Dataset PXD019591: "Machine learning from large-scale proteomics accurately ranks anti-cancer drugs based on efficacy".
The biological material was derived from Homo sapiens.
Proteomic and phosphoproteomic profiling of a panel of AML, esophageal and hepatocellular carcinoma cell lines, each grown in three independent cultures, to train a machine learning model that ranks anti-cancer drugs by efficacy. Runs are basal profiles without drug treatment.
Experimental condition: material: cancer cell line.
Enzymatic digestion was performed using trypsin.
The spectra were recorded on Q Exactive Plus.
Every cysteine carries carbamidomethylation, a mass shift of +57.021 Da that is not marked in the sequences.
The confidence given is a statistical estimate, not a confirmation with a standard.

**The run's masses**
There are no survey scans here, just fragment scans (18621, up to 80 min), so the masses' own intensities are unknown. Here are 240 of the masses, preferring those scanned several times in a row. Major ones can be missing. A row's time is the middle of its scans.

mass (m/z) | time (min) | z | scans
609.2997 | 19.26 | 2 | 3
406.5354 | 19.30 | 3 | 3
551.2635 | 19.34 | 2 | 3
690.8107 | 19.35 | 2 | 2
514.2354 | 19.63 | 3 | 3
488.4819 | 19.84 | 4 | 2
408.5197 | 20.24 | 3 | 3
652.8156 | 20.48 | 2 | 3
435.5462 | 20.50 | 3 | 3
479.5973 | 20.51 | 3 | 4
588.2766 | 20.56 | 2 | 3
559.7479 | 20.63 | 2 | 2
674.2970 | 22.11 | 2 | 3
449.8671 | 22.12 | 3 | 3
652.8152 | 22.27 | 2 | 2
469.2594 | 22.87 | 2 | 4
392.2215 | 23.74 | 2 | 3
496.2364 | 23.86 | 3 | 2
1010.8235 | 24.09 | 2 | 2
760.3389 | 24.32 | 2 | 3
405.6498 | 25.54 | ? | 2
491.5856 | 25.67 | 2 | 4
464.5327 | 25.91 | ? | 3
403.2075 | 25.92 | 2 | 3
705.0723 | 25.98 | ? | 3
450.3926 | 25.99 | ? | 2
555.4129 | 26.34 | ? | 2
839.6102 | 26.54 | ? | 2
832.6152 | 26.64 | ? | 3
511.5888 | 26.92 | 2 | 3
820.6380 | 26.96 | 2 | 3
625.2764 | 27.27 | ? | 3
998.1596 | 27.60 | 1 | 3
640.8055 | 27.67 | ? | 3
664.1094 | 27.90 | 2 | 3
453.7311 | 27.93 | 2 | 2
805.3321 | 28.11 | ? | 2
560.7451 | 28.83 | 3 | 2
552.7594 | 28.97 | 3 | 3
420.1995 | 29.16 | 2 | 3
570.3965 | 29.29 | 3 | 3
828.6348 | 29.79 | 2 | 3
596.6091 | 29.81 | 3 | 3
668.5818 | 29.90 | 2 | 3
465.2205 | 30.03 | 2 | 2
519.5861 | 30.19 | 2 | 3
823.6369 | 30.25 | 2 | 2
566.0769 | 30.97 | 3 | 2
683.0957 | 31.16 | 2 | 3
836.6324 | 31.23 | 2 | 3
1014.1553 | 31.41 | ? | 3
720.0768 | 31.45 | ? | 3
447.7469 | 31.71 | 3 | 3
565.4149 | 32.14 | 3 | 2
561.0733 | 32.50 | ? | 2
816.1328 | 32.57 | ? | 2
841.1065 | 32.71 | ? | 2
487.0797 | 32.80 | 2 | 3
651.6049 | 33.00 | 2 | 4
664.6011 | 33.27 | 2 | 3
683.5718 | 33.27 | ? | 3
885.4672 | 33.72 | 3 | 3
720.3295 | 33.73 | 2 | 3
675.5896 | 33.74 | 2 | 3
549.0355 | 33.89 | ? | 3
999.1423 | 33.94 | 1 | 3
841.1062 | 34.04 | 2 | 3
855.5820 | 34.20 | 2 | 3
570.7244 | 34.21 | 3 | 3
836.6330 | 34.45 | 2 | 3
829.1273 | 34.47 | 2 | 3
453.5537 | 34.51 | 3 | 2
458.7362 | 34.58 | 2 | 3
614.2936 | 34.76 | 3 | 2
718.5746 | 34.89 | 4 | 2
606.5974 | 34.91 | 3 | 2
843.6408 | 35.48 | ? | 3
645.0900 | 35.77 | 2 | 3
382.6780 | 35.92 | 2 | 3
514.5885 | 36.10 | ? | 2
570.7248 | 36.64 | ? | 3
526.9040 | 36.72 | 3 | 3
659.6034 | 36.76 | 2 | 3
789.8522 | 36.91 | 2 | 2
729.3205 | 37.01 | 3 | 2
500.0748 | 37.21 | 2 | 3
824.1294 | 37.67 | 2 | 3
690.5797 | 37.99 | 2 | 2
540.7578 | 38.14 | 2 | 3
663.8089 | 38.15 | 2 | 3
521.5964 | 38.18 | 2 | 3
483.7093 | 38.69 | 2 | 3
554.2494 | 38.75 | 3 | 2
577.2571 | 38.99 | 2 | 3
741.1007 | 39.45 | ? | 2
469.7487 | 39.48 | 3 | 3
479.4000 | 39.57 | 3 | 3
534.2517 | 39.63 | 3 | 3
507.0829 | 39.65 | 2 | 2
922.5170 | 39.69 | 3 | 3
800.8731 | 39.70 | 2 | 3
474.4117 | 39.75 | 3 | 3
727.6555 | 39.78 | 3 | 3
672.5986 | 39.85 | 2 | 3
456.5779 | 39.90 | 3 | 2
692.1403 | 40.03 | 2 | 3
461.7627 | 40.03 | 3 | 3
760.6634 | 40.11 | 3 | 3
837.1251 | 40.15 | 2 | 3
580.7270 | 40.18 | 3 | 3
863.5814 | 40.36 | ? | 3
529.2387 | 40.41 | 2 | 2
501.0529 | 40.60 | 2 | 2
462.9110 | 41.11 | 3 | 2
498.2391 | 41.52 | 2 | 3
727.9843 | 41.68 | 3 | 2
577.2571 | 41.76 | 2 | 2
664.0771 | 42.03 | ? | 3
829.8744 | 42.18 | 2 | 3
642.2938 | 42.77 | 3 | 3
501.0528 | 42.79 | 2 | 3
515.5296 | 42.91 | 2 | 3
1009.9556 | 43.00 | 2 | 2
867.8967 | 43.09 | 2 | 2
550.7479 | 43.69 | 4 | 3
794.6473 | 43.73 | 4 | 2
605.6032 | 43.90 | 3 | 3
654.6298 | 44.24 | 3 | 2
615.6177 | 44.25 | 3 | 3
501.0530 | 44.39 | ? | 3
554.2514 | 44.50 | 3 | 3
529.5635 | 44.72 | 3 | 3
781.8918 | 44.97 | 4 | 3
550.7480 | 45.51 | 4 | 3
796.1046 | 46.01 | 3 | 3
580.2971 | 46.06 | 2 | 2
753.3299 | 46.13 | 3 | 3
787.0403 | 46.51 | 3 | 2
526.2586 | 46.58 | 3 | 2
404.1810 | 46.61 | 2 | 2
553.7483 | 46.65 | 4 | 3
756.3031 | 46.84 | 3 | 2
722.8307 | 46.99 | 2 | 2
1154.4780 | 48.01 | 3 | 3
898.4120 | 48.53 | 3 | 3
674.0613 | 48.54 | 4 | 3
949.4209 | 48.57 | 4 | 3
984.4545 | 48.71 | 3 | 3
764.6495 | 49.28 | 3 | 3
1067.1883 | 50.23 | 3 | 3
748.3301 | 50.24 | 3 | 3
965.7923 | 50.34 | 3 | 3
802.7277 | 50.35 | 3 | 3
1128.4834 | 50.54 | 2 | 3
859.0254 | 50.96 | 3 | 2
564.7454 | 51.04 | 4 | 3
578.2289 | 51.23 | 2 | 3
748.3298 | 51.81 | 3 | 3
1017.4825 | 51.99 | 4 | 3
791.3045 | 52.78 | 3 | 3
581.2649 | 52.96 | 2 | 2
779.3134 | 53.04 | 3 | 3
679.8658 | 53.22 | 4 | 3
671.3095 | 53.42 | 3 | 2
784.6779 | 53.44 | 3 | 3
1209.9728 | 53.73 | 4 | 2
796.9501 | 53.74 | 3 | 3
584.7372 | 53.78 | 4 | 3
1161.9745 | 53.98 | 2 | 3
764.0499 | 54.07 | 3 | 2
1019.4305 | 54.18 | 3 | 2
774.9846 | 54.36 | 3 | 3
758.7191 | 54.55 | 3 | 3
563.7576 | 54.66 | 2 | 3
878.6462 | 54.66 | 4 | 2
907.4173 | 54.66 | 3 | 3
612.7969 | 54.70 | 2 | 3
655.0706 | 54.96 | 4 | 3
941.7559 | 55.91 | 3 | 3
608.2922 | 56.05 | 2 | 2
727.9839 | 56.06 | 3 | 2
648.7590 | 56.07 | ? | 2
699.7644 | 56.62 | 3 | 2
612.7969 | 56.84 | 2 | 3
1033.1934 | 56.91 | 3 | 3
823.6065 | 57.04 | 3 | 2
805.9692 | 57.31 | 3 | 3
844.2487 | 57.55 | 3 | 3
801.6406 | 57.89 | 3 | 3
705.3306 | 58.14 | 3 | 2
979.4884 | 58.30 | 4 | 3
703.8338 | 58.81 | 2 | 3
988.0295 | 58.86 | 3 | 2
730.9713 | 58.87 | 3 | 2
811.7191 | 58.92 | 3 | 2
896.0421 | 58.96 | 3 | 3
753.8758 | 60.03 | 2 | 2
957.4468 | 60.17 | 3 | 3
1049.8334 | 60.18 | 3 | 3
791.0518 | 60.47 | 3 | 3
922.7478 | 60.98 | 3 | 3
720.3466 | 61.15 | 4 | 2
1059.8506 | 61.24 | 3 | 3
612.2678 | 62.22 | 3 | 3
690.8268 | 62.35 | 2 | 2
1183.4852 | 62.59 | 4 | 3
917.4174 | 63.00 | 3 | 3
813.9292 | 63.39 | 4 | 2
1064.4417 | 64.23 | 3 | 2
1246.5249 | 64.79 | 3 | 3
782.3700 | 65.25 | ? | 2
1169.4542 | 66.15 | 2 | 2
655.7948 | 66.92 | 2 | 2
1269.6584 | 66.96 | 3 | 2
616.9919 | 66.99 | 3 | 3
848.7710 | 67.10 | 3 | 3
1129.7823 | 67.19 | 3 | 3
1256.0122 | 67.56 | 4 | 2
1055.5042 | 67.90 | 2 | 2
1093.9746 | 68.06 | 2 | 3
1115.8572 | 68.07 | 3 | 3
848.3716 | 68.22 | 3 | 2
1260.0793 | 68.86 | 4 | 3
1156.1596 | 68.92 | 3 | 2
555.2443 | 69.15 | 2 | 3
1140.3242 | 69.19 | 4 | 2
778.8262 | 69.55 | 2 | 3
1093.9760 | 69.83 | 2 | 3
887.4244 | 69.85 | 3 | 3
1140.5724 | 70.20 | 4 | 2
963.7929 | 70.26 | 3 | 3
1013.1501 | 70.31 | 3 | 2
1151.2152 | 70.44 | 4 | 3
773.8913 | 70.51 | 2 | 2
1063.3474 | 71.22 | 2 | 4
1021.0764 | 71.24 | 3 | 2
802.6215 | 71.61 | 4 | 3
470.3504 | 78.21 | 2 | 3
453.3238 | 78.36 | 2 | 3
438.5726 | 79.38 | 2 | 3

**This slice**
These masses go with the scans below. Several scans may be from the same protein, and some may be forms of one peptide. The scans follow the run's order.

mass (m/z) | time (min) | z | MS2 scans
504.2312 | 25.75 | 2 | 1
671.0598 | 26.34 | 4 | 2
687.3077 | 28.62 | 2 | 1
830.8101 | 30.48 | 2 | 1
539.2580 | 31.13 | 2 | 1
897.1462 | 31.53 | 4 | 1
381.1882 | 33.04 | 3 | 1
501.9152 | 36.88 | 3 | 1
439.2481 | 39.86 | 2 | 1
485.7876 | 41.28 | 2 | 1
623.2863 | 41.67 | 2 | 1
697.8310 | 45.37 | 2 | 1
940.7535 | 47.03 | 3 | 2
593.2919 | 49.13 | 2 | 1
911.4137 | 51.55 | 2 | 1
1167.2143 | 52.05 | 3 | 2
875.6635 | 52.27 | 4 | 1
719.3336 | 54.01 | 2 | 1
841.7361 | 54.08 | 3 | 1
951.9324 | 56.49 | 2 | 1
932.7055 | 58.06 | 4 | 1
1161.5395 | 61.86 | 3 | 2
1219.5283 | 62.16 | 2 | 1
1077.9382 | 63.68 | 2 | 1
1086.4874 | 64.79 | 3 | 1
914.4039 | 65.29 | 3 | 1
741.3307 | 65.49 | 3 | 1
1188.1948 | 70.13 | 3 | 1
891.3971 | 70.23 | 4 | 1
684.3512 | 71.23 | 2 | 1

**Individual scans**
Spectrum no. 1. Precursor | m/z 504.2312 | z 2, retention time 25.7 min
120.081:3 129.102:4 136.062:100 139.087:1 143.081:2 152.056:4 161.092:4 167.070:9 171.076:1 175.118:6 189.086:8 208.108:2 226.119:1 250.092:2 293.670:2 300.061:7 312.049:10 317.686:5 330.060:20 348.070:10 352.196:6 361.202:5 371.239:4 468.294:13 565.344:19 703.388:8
Fragment assignments: 175.12 is y1 +R, 371.24 is y3 +PV, 468.29 is y4 +P, 565.34 is y5 +P, 189.09 is b2 +TS, 317.69 is y6-H3PO4^2+, 361.20 is y7-H3PO4^2+, 171.08 is b2-H2O, 161.09 is a2
Interpretation: TSSS(+79.97)PPPVR
ID confidence: highly likely

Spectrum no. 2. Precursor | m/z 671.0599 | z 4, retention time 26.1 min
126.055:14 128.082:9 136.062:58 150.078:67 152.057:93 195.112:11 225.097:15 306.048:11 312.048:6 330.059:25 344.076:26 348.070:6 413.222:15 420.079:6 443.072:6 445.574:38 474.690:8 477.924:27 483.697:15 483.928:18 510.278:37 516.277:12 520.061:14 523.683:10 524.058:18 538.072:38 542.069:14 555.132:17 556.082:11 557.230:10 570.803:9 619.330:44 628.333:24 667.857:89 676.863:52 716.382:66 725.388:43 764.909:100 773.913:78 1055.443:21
Fragment assignments: 225.10 is b2 +SH, 557.23 is b6, 1055.44 is b11, 570.80 is y10-H3PO4^2+, 619.33 is y11-H3PO4^2+, 667.86 is y12-H3PO4^2+, 716.38 is y13-H3PO4^2+, 764.91 is y14-H3PO4^2+, 483.70 is b10-H2O^2+
Interpretation: SHSGTSPDNTAPPPPPPRPQPSHS(+79.97)R
ID confidence: less likely
Also possible: SHSGTSPDNT(+79.97)APPPPPPRPQPSHSR, less likely; SHSGTS(+79.97)PDNTAPPPPPPRPQPSHSR, less likely; SHSGTSPDNTAPPPPPPRPQPS(+79.97)HSR, less likely
The site of the modification is ambiguous.

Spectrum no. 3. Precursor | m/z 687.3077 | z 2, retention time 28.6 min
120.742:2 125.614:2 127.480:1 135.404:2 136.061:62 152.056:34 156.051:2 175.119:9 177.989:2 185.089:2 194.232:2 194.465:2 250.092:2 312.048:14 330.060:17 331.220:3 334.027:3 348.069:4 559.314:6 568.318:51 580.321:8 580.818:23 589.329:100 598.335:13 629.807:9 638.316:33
Fragment assignments: no assignments
Interpretation: unassigned

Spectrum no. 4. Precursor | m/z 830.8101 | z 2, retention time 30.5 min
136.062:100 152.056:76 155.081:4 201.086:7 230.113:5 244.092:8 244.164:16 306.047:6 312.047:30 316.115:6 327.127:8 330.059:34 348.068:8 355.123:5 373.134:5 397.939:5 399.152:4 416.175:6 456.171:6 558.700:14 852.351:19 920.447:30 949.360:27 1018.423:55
Fragment assignments: 244.16 is y2 +PK, 852.35 is y7, 558.70 is y9^2+ +PS(+79.97), 201.09 is b2 +AE, 316.12 is b3 +D, 373.13 is b4 +G, 1018.42 is y9-H3PO4, 355.12 is b4-H2O, 230.11 is internal GAT, 244.09 is internal DGA
Interpretation: AEDGATPS(+79.97)PSNET(+79.97)PK
ID confidence: more likely than not
Also possible: AEDGATPS(+79.97)PS(+79.97)NETPK, less likely
The site of the modification is ambiguous.

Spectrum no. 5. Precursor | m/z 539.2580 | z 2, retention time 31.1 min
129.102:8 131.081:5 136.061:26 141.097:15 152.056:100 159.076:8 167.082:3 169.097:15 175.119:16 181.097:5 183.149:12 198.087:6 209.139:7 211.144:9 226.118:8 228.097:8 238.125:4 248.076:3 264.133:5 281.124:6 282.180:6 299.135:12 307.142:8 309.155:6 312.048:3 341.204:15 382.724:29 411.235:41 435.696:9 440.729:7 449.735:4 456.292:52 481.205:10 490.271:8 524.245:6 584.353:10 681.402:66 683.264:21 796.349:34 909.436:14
Fragment assignments: 175.12 is y1 +R, 456.29 is y4 +PAL, 584.35 is y5 +Q, 681.40 is y6 +P, 341.20 is y6^2+, 159.08 is b2 +AS, 382.72 is y7-H3PO4^2+, 411.24 is y8-H3PO4^2+, 198.09 is b3-H2O, 299.14 is b4-H3PO4, 524.25 is b6-H3PO4, 131.08 is a2, 490.27 is prec-H3PO4^2+, 169.10 is internal PA, 226.12 is internal PQ, 282.18 is internal PAL
Interpretation: ASGT(+79.97)PQPALR
ID confidence: almost certain

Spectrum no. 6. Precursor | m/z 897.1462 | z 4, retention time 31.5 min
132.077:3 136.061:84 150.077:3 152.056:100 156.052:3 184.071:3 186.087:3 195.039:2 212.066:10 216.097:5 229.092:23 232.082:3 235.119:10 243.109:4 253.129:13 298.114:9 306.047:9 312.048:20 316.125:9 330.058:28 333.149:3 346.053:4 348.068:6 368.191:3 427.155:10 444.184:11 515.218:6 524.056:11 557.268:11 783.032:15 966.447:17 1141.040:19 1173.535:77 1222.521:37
Fragment assignments: 253.13 is y2 +PH, 1222.52 is y24^2+, 229.09 is b2 +NN, 316.13 is b3 +S, 444.18 is b4 +Q, 557.27 is b5 +I, 235.12 is y2-H2O, 966.45 is y10-H3PO4, 1173.54 is y24-H3PO4^2+, 212.07 is b2-NH3, 298.11 is b3-H2O, 427.16 is b4-NH3, 216.10 is internal ASG, 368.19 is internal PQAA
Interpretation: NNSQIASGQNQPQAAAGSHQLSM(+15.99)GQPHNAAGPS(+79.97)PH
ID confidence: about even

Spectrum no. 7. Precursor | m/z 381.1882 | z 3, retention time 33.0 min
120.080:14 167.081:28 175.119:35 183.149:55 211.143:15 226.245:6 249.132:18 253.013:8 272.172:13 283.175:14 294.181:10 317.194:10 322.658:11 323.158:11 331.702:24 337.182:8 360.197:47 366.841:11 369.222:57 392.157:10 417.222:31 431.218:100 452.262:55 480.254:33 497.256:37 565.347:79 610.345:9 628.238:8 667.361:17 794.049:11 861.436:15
Fragment assignments: 175.12 is y1 +R, 360.20 is y3 +GQ, 497.26 is y4 +H, 249.13 is y4^2+, 610.35 is y5 +L, 667.36 is y6 +G, 211.14 is b2 +LP, 417.22 is y8-H3PO4^2+, 183.15 is a2
Interpretation: LPS(+79.97)PGLHGQR
ID confidence: almost certain

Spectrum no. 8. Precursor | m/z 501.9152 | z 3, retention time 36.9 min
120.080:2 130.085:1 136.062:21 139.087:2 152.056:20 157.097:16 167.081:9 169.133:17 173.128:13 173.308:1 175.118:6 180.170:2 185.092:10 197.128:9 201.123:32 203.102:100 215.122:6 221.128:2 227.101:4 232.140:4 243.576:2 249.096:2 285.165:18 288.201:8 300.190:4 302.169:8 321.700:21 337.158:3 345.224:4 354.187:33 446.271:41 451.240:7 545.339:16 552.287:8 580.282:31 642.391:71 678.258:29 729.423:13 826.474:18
Fragment assignments: 175.12 is y1 +R, 232.14 is y2 +G, 345.22 is y3 +L, 446.27 is y4 +T, 545.34 is y5 +V, 642.39 is y6 +P, 321.70 is y6^2+, 729.42 is y7 +S, 826.47 is y8 +P, 285.17 is b2 +RQ, 678.26 is b5 +S(+79.97)PE, 354.19 is b3-H3PO4, 451.24 is b4-H3PO4, 580.28 is b5-H3PO4, 157.10 is internal PS-CO, 167.08 is internal PS-H2O, 169.13 is internal PV-CO, 173.13 is internal VT-CO, 185.09 is internal PS, 197.13 is internal PV, 201.12 is internal VT, 227.10 is internal PE
Interpretation: RQS(+79.97)PEPSPVTLGR
ID confidence: almost certain

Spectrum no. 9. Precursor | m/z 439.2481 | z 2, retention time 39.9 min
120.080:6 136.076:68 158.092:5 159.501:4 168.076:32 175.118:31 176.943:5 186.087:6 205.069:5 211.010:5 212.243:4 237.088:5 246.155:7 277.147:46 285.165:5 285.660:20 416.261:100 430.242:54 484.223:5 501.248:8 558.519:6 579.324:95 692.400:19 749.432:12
Fragment assignments: no assignments
Interpretation: none found

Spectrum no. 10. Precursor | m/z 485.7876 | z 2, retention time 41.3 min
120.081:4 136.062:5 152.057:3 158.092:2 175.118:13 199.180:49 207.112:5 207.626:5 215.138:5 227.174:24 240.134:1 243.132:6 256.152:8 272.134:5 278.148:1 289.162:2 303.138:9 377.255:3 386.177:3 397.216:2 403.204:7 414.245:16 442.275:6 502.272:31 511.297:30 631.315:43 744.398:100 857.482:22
Fragment assignments: 175.12 is y1 +R, 289.16 is y2 +N, 403.20 is y3 +N, 502.27 is y4 +V, 631.32 is y5 +E, 744.40 is y6 +L, 857.48 is y7 +L, 227.17 is b2 +IL, 158.09 is y1-NH3, 272.13 is y2-NH3, 386.18 is y3-NH3, 199.18 is a2, 215.14 is internal LE-CO, 243.13 is internal LE
Interpretation: ILLEVNNR
ID confidence: almost certain

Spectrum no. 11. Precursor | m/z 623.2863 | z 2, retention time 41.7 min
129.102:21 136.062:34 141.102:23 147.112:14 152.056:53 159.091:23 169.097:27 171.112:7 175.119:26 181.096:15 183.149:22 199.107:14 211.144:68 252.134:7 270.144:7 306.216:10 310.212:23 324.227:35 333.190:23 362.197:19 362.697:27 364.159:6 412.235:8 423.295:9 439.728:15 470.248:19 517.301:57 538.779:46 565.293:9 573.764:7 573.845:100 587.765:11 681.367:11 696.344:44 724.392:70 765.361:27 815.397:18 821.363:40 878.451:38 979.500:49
Fragment assignments: 147.11 is y1 +K, 333.19 is y2 +W, 470.25 is y3 +H, 696.34 is y5 +PE, 587.77 is y9^2+, 169.10 is b2 +AP, 270.14 is b3 +T, 129.10 is y1-H2O, 765.36 is y6-H3PO4, 878.45 is y7-H3PO4, 439.73 is y7-H3PO4^2+, 979.50 is y8-H3PO4, 538.78 is y9-H3PO4^2+, 252.13 is b3-H2O, 815.40 is b8-H3PO4, 141.10 is a2, 364.16 is internal PEH, 159.09 is immonium W
Interpretation: APTLS(+79.97)PEHWK
ID confidence: almost certain

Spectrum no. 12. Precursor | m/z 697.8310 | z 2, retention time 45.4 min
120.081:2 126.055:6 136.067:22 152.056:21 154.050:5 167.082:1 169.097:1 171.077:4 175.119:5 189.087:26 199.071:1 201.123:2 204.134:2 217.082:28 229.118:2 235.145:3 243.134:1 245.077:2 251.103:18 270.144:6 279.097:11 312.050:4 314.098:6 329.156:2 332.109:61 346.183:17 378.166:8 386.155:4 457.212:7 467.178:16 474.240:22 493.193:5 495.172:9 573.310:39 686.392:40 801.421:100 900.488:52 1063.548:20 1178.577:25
Fragment assignments: 175.12 is y1 +R, 346.18 is y3 +GN, 474.24 is y4 +Q, 573.31 is y5 +V, 686.39 is y6 +I, 801.42 is y7 +D, 900.49 is y8 +V, 1063.55 is y9 +Y, 1178.58 is y10 +D, 217.08 is b2 +SE, 332.11 is b3 +D, 495.17 is b4 +Y, 329.16 is y3-NH3, 457.21 is y4-NH3, 199.07 is b2-H2O, 314.10 is b3-H2O, 189.09 is a2, 467.18 is a4, 201.12 is internal DI-CO, 229.12 is internal DI, 245.08 is internal ED, 251.10 is internal DY-CO, 279.10 is internal DY, 378.17 is internal DYV, 493.19 is internal DYVD
Interpretation: SEDYVDIVQGNR
ID confidence: almost certain

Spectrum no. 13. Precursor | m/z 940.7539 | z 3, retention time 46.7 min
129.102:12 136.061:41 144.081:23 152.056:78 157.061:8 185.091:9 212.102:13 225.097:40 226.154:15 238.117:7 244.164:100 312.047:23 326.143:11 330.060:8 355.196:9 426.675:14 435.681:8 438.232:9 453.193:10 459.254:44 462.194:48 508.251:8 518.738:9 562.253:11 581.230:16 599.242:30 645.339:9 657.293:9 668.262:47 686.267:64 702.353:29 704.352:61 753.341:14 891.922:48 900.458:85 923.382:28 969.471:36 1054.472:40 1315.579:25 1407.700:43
Fragment assignments: 244.16 is y2 +PK, 459.25 is y4 +SQ, 645.34 is y5 +W, 702.35 is y6 +G, 900.46 is y8 +PT, 753.34 is y13^2+, 225.10 is b2 +SH, 599.24 is b6, 686.27 is b7 +S, 435.68 is b9^2+ +PS, 1054.47 is b11 +AL, 1315.58 is b14 +SSS, 129.10 is y1-H2O, 226.15 is y2-H2O, 355.20 is y3-NH3, 969.47 is y9-H3PO4, 1407.70 is y13-H3PO4, 704.35 is y13-H3PO4^2+, 581.23 is b6-H2O, 668.26 is b7-H2O, 426.68 is b9-H2O^2+, 923.38 is b10-H2O, 462.19 is b10-H2O^2+, 518.74 is b11-H2O^2+, 562.25 is b12-H2O^2+, 185.09 is internal SP, 212.10 is internal PN, 326.14 is internal PNN, 657.29 is internal PTGWSQ
Interpretation: SHSESASPSALSSSPNNLS(+79.97)PTGWSQPK
ID confidence: highly likely

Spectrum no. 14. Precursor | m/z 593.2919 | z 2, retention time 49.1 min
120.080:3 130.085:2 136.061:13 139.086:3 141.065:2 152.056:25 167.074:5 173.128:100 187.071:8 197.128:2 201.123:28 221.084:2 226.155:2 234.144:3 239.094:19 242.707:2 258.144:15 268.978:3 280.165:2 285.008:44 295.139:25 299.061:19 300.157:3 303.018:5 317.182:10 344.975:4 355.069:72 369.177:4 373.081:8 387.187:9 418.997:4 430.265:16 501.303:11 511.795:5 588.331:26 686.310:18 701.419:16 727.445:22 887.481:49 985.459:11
Fragment assignments: 234.14 is y2 +SK, 686.31 is y6, 985.46 is y9 +GEI, 201.12 is b2 +SL, 258.14 is b3 +G, 387.19 is b4 +E, 130.09 is y1-NH3, 317.18 is y3-H3PO4, 430.27 is y4-H3PO4, 501.30 is y5-H3PO4, 588.33 is y6-H3PO4, 701.42 is y7-H3PO4, 887.48 is y9-H3PO4, 369.18 is b4-H2O, 173.13 is a2, 187.07 is internal GE, 300.16 is internal LGE
Interpretation: SLGEISALT(+79.97)SK
ID confidence: more likely than not
Also possible: SLGEISALTS(+79.97)K, less likely
The site of the modification is ambiguous.

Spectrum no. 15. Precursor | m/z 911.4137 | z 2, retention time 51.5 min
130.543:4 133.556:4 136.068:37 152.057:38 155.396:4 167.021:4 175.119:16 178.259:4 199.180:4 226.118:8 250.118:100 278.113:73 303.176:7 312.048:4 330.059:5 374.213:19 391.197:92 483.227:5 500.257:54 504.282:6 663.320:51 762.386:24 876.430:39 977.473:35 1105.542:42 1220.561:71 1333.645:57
Fragment assignments: 175.12 is y1 +R, 303.18 is y2 +Q, 374.21 is y3 +A, 278.11 is b2 +NY, 391.20 is b3 +I, 504.28 is b4 +L, 500.26 is y5-H3PO4, 663.32 is y6-H3PO4, 762.39 is y7-H3PO4, 876.43 is y8-H3PO4, 977.47 is y9-H3PO4, 1105.54 is y10-H3PO4, 1220.56 is y11-H3PO4, 1333.65 is y12-H3PO4, 250.12 is a2
Interpretation: NYILDQTNVYGS(+79.97)AQR
ID confidence: almost certain

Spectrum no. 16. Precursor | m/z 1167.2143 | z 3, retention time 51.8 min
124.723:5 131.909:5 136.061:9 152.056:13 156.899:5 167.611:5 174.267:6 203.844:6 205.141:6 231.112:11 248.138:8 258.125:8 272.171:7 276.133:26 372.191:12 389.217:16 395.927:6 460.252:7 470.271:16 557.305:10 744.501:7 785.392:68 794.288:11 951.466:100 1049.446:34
Fragment assignments: 272.17 is y2 +PR, 470.27 is y4 +PT, 557.31 is y5 +S, 785.39 is y7 +PM, 1049.45 is y9 +PS(+79.97), 276.13 is b2 +QF, 389.22 is b3 +I, 460.25 is b4 +A, 951.47 is y9-H3PO4, 258.13 is b2-H2O, 372.19 is b3-NH3, 248.14 is a2
Interpretation: QFIAAQNLGPASGHGTPASSPSSSSLPS(+79.97)PMSPTPR
ID confidence: about even

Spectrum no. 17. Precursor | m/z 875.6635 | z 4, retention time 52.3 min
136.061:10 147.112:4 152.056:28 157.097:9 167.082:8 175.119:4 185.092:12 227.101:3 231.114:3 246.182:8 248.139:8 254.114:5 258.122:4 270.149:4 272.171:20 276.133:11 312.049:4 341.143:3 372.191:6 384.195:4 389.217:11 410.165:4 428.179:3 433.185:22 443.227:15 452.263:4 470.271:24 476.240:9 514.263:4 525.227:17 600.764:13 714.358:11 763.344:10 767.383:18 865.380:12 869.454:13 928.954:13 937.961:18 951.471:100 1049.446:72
Fragment assignments: 175.12 is y1 +R, 272.17 is y2 +P, 470.27 is y4 +PT, 433.19 is y7^2+ +PMS(+79.97), 1049.45 is y9 +PS, 525.23 is y9^2+, 276.13 is b2 +QF, 389.22 is b3 +I, 452.26 is y4-H2O, 270.15 is y5-H3PO4^2+, 767.38 is y7-H3PO4, 384.20 is y7-H3PO4^2+, 951.47 is y9-H3PO4, 476.24 is y9-H3PO4^2+, 258.12 is b2-H2O, 372.19 is b3-NH3, 443.23 is b4-NH3, 514.26 is b5-NH3, 869.45 is b8-NH3, 937.96 is b20-H2O^2+, 248.14 is a2, 157.10 is internal SP-CO, 167.08 is internal SP-H2O, 185.09 is internal SP
Interpretation: QFIAAQNLGPASGHGTPASSPSSSSLPSPMS(+79.97)PTPR
ID confidence: about even

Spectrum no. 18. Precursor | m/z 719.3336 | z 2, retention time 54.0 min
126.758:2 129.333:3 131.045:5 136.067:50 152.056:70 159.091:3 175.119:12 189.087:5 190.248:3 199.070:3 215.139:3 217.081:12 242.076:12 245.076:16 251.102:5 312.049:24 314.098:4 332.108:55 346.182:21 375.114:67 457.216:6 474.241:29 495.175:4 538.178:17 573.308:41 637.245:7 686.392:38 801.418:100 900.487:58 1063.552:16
Compared with scan 12, the neutral mass is about 43.01 Da heavier. The peaks in common include scan 12's y1, y3, y4, y5, y6, y7, y8 and y9. Moved by the same mass: scan 12's b3 to 375.11, b4 to 538.18.
Fragment assignments: 175.12 is y1 +R, 346.18 is y3 +GN, 474.24 is y4 +Q, 573.31 is y5 +V, 686.39 is y6 +I, 801.42 is y7 +D, 900.49 is y8 +V, 1063.55 is y9 +Y, 131.05 is b1 +(+43.01)-S, 375.11 is b3 +ED, 538.18 is b4 +Y, 637.25 is b5 +V, 457.22 is y4-NH3, 242.08 is b2-H2O, 217.08 is internal ED-CO, 245.08 is internal ED
Interpretation: (+43.01)-SEDYVDIVQGNR
ID confidence: highly likely

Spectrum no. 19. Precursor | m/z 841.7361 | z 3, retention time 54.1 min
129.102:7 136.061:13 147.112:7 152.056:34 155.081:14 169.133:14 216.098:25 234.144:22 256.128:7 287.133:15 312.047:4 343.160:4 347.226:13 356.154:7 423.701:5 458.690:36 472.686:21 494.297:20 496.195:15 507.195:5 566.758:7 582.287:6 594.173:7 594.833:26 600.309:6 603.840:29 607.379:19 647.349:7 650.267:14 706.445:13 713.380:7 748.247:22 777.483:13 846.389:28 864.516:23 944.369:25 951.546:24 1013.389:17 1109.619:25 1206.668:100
Fragment assignments: 147.11 is y1 +K, 234.14 is y2 +S, 347.23 is y3 +L, 494.30 is y4 +F, 607.38 is y5 +L, 706.45 is y6 +V, 777.48 is y7 +A, 864.52 is y8 +S, 951.55 is y9 +S, 1109.62 is y11 +GT, 1206.67 is y12 +P, 603.84 is y12^2+, 647.35 is y13^2+ +S, 594.17 is b5, 748.25 is b7 +PG, 944.37 is b9 +PV, 472.69 is b9^2+, 129.10 is y1-H2O, 594.83 is y12-H2O^2+, 496.20 is b5-H3PO4, 650.27 is b7-H3PO4, 846.39 is b9-H3PO4, 423.70 is b9-H3PO4^2+, 1013.39 is b10-H2O, 507.20 is b10-H2O^2+, 566.76 is b12-H3PO4^2+, 155.08 is internal PG, 216.10 is internal SQ, 256.13 is internal ASP, 287.13 is internal SQA, 343.16 is internal SPGT
Interpretation: SMAHS(+79.97)PGPVSQASPGTSSAVLFLSK
ID confidence: highly likely

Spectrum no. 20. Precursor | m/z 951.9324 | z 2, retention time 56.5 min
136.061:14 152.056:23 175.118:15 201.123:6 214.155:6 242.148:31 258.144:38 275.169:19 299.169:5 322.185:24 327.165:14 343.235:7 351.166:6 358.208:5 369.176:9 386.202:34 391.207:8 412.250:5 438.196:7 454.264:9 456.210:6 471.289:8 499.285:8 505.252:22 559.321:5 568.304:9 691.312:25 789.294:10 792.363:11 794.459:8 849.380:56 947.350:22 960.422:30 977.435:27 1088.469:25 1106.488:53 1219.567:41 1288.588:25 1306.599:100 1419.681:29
Fragment assignments: 175.12 is y1 +R, 322.19 is y2 +F, 789.29 is y6, 947.35 is y8 +GT, 258.14 is b3 +SGL, 386.20 is b4 +Q, 499.29 is b5 +L, 391.21 is y3-H3PO4, 505.25 is y4-H3PO4, 691.31 is y6-H3PO4, 792.36 is y7-H3PO4, 849.38 is y8-H3PO4, 977.44 is y9-H3PO4, 1106.49 is y10-H3PO4, 1219.57 is y11-H3PO4, 1306.60 is y12-H3PO4, 1419.68 is y13-H3PO4, 369.18 is b4-NH3, 568.30 is b6-H2O, 358.21 is a4, 471.29 is a5, 201.12 is internal LS, 214.16 is internal LQ-CO, 242.15 is internal LQ, 299.17 is internal GLQ
Interpretation: SGLQLSLEQGTGENS(+79.97)FR
ID confidence: almost certain

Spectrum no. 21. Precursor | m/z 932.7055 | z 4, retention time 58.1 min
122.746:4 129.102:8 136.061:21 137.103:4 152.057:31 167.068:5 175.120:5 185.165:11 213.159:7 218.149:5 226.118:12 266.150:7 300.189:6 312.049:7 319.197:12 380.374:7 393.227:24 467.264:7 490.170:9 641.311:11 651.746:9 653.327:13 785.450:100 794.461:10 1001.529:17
Fragment assignments: 218.15 is y2 +AK, 319.20 is y3 +T, 785.45 is y7, 393.23 is y7^2+, 1001.53 is y9 +SE, 213.16 is b2 +LV, 300.19 is b3 +S, 129.10 is y1-H2O, 185.17 is a2, 226.12 is internal PQ, 266.15 is internal PPA, 490.17 is internal PS(+79.97)PQ, 641.31 is internal PVSELD
Interpretation: LVSPPASAAASSPSSSPS(+79.97)PQPVSELDLSSEPQQLTAK
ID confidence: less likely
Also possible: LVSPPASAAASS(+79.97)PSSSPSPQPVSELDLSSEPQQLTAK, less likely; LVSPPASAAASSPSSS(+79.97)PSPQPVSELDLSSEPQQLTAK, less likely; LVSPPASAAASSPSSSPSPQPVSELDLS(+79.97)SEPQQLTAK, less likely
The site of the modification is ambiguous.

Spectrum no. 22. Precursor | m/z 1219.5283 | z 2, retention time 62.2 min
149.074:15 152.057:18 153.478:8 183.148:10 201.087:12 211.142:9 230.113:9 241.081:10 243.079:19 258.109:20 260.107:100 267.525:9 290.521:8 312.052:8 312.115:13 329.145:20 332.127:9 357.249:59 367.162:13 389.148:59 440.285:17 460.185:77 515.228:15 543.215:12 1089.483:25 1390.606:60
Fragment assignments: 357.25 is y3 +PIK, 1089.48 is y9, 1390.61 is y12 +SDV, 260.11 is b2 +MQ, 389.15 is b3 +E, 460.19 is b4 +A, 440.29 is y4-H3PO4, 243.08 is b2-NH3, 183.15 is internal PI-CO, 201.09 is internal EA, 211.14 is internal PI, 230.11 is internal TQ, 258.11 is internal QE, 329.15 is internal QEA, 332.13 is internal EAM
Interpretation: MQEAMTQEVSDVFSDTTT(+79.97)PIK
ID confidence: highly likely

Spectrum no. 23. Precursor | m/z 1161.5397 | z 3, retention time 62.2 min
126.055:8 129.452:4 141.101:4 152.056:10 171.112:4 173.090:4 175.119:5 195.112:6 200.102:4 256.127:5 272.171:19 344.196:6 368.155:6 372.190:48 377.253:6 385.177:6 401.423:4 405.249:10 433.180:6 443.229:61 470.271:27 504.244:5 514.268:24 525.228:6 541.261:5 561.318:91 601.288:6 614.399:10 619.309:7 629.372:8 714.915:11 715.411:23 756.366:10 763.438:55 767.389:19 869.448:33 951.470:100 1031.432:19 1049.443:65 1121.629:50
Fragment assignments: 175.12 is y1 +R, 272.17 is y2 +P, 470.27 is y4 +PT, 433.18 is y7^2+ +PMS(+79.97), 1049.44 is y9 +PS, 525.23 is y9^2+, 372.19 is b3 +(-17.03)-QFI, 443.23 is b4 +A, 514.27 is b5 +A, 756.37 is b7 +QN, 869.45 is b8 +L, 951.47 is y9-H3PO4, 1031.43 is y9-H2O, 344.20 is a3, 171.11 is internal LG, 200.10 is internal AQ, 256.13 is internal PAS
Interpretation: (-17.03)-QFIAAQNLGPASGHGTPASSPSSSSLPSPMS(+79.97)PTPR
ID confidence: highly likely

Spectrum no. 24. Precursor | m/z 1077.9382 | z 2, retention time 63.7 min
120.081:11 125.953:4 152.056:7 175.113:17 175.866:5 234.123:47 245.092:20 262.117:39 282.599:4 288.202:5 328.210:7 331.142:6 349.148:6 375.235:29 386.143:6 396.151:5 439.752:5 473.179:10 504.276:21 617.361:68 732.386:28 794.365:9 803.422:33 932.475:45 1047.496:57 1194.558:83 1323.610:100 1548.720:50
Fragment assignments: 288.20 is y2 +LR, 375.24 is y3 +S, 504.28 is y4 +E, 617.36 is y5 +L, 732.39 is y6 +D, 803.42 is y7 +A, 932.48 is y8 +E, 1047.50 is y9 +D, 1194.56 is y10 +F, 1323.61 is y11 +E, 262.12 is b2 +NF, 349.15 is b3 +S, 1548.72 is y14-H3PO4, 245.09 is b2-NH3, 331.14 is b3-H2O, 234.12 is a2, 120.08 is immonium F
Interpretation: NFSCGS(+79.97)VEFDEADLESLR
ID confidence: almost certain

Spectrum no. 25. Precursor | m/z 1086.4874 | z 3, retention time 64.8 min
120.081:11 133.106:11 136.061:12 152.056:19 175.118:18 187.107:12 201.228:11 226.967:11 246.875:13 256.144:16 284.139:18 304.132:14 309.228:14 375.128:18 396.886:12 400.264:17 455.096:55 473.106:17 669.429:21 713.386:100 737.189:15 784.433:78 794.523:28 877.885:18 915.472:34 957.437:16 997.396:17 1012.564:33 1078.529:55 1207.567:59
Fragment assignments: 175.12 is y1 +R, 400.26 is y3 +KP, 669.43 is y6 +AVV, 1012.56 is y9 +PMD, 877.89 is y15^2+, 187.11 is b2 +SV, 120.08 is immonium F
Interpretation: SVSSSPWLPQDGFDPS(+79.97)DYAEPMDAVVKPR
ID confidence: less likely
Also possible: SVSSSPWLPQDGFDPSDY(+79.97)AEPMDAVVKPR, less likely; SVSSS(+79.97)PWLPQDGFDPSDYAEPMDAVVKPR, less likely
The site of the modification is ambiguous.

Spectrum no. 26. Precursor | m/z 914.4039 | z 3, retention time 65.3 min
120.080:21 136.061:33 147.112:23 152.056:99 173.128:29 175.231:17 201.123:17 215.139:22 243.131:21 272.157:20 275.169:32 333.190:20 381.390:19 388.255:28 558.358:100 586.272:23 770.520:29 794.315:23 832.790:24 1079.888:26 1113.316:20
Fragment assignments: 147.11 is y1 +K, 275.17 is y2 +Q, 388.26 is y3 +I, 558.36 is y5 +GL, 770.52 is y7 +LV, 243.13 is b2 +LE, 215.14 is a2, 120.08 is immonium F
Interpretation: LEEEDEDEEDGESGCTFLVGLIQK
ID confidence: highly likely

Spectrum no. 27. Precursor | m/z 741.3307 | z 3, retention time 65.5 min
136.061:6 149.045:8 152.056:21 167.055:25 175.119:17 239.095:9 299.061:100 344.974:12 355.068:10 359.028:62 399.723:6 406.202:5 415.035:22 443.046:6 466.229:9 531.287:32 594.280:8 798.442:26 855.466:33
Fragment assignments: 175.12 is y1 +R, 531.29 is y5, 798.44 is y8 +PGL, 399.72 is y8^2+, 855.47 is y9 +G, 466.23 is b5-H3PO4, 594.28 is b6-H3PO4
Interpretation: DS(+79.97)PLAQLADSCEGPGLGALDR
ID confidence: highly likely

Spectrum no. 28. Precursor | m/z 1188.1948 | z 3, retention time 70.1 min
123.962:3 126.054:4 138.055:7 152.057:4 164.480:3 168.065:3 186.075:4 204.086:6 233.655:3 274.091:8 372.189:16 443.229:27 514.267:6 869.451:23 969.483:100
Fragment assignments: no assignments
Interpretation: no confident match

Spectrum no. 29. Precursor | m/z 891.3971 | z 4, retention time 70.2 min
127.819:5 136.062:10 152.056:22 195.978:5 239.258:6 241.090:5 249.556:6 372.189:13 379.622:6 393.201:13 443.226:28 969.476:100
Fragment assignments: no assignments
Interpretation: unassigned

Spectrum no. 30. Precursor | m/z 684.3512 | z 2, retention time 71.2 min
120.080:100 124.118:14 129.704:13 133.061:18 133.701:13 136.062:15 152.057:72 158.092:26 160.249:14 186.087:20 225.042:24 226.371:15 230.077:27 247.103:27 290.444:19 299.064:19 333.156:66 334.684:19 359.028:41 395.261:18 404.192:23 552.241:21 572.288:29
Fragment assignments: 133.06 is y1 +N, 247.10 is y2 +N, 552.24 is y5 +FGT, 186.09 is b2 +NA, 333.16 is b3 +F, 404.19 is b4 +A, 230.08 is y2-NH3, 572.29 is b6-H2O, 158.09 is a2, 120.08 is immonium F
Interpretation: NAFASVILFGTNN
ID confidence: almost certain

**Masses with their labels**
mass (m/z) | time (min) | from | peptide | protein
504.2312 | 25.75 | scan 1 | TSSS(+79.97)PPPVR | SRRM1
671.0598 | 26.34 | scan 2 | SHSGTSPDNTAPPPPPPRPQPSHS(+79.97)R (only a guess) | REPS1, if the peptide is right
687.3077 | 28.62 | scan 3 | unassigned | -
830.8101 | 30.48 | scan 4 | AEDGATPS(+79.97)PSNET(+79.97)PK (site uncertain) | MARCKS
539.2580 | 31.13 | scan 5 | ASGT(+79.97)PQPALR | PHLDB2
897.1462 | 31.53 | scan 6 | NNSQIASGQNQPQAAAGSHQLSM(+15.99)GQPHNAAGPS(+79.97)PH (uncertain) | ARHGAP17, if the peptide is right
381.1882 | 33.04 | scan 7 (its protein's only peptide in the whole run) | LPS(+79.97)PGLHGQR | GLI2 (rests on one peptide)
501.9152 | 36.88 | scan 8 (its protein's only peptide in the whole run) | RQS(+79.97)PEPSPVTLGR | BAZ1A (rests on one peptide)
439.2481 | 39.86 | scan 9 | unassigned | -
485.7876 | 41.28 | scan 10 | ILLEVNNR | ARPC2
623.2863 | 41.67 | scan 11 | APTLS(+79.97)PEHWK | CHAMP1
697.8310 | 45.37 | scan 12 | SEDYVDIVQGNR | PLOD2
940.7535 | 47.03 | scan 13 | SHSESASPSALSSSPNNLS(+79.97)PTGWSQPK | RAF1
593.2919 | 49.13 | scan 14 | SLGEISALT(+79.97)SK (site uncertain) | VCL
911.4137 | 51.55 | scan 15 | NYILDQTNVYGS(+79.97)AQR | HNRNPUL1
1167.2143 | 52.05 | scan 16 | QFIAAQNLGPASGHGTPASSPSSSSLPS(+79.97)PMSPTPR (uncertain) | PALLD, if the peptide is right
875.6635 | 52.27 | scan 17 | QFIAAQNLGPASGHGTPASSPSSSSLPSPMS(+79.97)PTPR (uncertain) | PALLD, if the peptide is right
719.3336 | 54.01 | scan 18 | (+43.01)-SEDYVDIVQGNR | PLOD2
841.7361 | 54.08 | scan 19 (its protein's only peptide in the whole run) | SMAHS(+79.97)PGPVSQASPGTSSAVLFLSK | MICAL1 (rests on one peptide)
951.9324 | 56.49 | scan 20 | SGLQLSLEQGTGENS(+79.97)FR | SP100
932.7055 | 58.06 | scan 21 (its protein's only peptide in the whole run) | LVSPPASAAASSPSSSPS(+79.97)PQPVSELDLSSEPQQLTAK (only a guess) | LSM14B (or a close relative), if the peptide is right (rests on one peptide)
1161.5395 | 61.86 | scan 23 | (-17.03)-QFIAAQNLGPASGHGTPASSPSSSSLPSPMS(+79.97)PTPR | PALLD
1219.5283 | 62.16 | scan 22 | MQEAMTQEVSDVFSDTTT(+79.97)PIK | VCL
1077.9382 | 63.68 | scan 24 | NFSCGS(+79.97)VEFDEADLESLR | PHLDB2
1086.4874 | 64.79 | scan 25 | SVSSSPWLPQDGFDPS(+79.97)DYAEPMDAVVKPR (only a guess) | ARHGAP35, if the peptide is right
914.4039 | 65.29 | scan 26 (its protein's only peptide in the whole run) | LEEEDEDEEDGESGCTFLVGLIQK | CAPN2 (rests on one peptide)
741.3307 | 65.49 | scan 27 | DS(+79.97)PLAQLADSCEGPGLGALDR | WWC3
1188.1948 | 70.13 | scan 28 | unassigned | -
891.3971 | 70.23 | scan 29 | unassigned | -
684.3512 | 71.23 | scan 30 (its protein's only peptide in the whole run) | NAFASVILFGTNN | EEF1G (rests on one peptide)

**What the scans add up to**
- Scans 5 and 24: 2 peptides of Pleckstrin homology-like domain family B member 2 (PHLDB2, Q86SQ0). These scans cover residues 382-399 and 401-410 of its 1253 residues.
- Scans 14 and 22: 2 peptides of Vinculin (VCL, P18206). These scans cover residues 434-444 and 587-607 of its 1134 residues.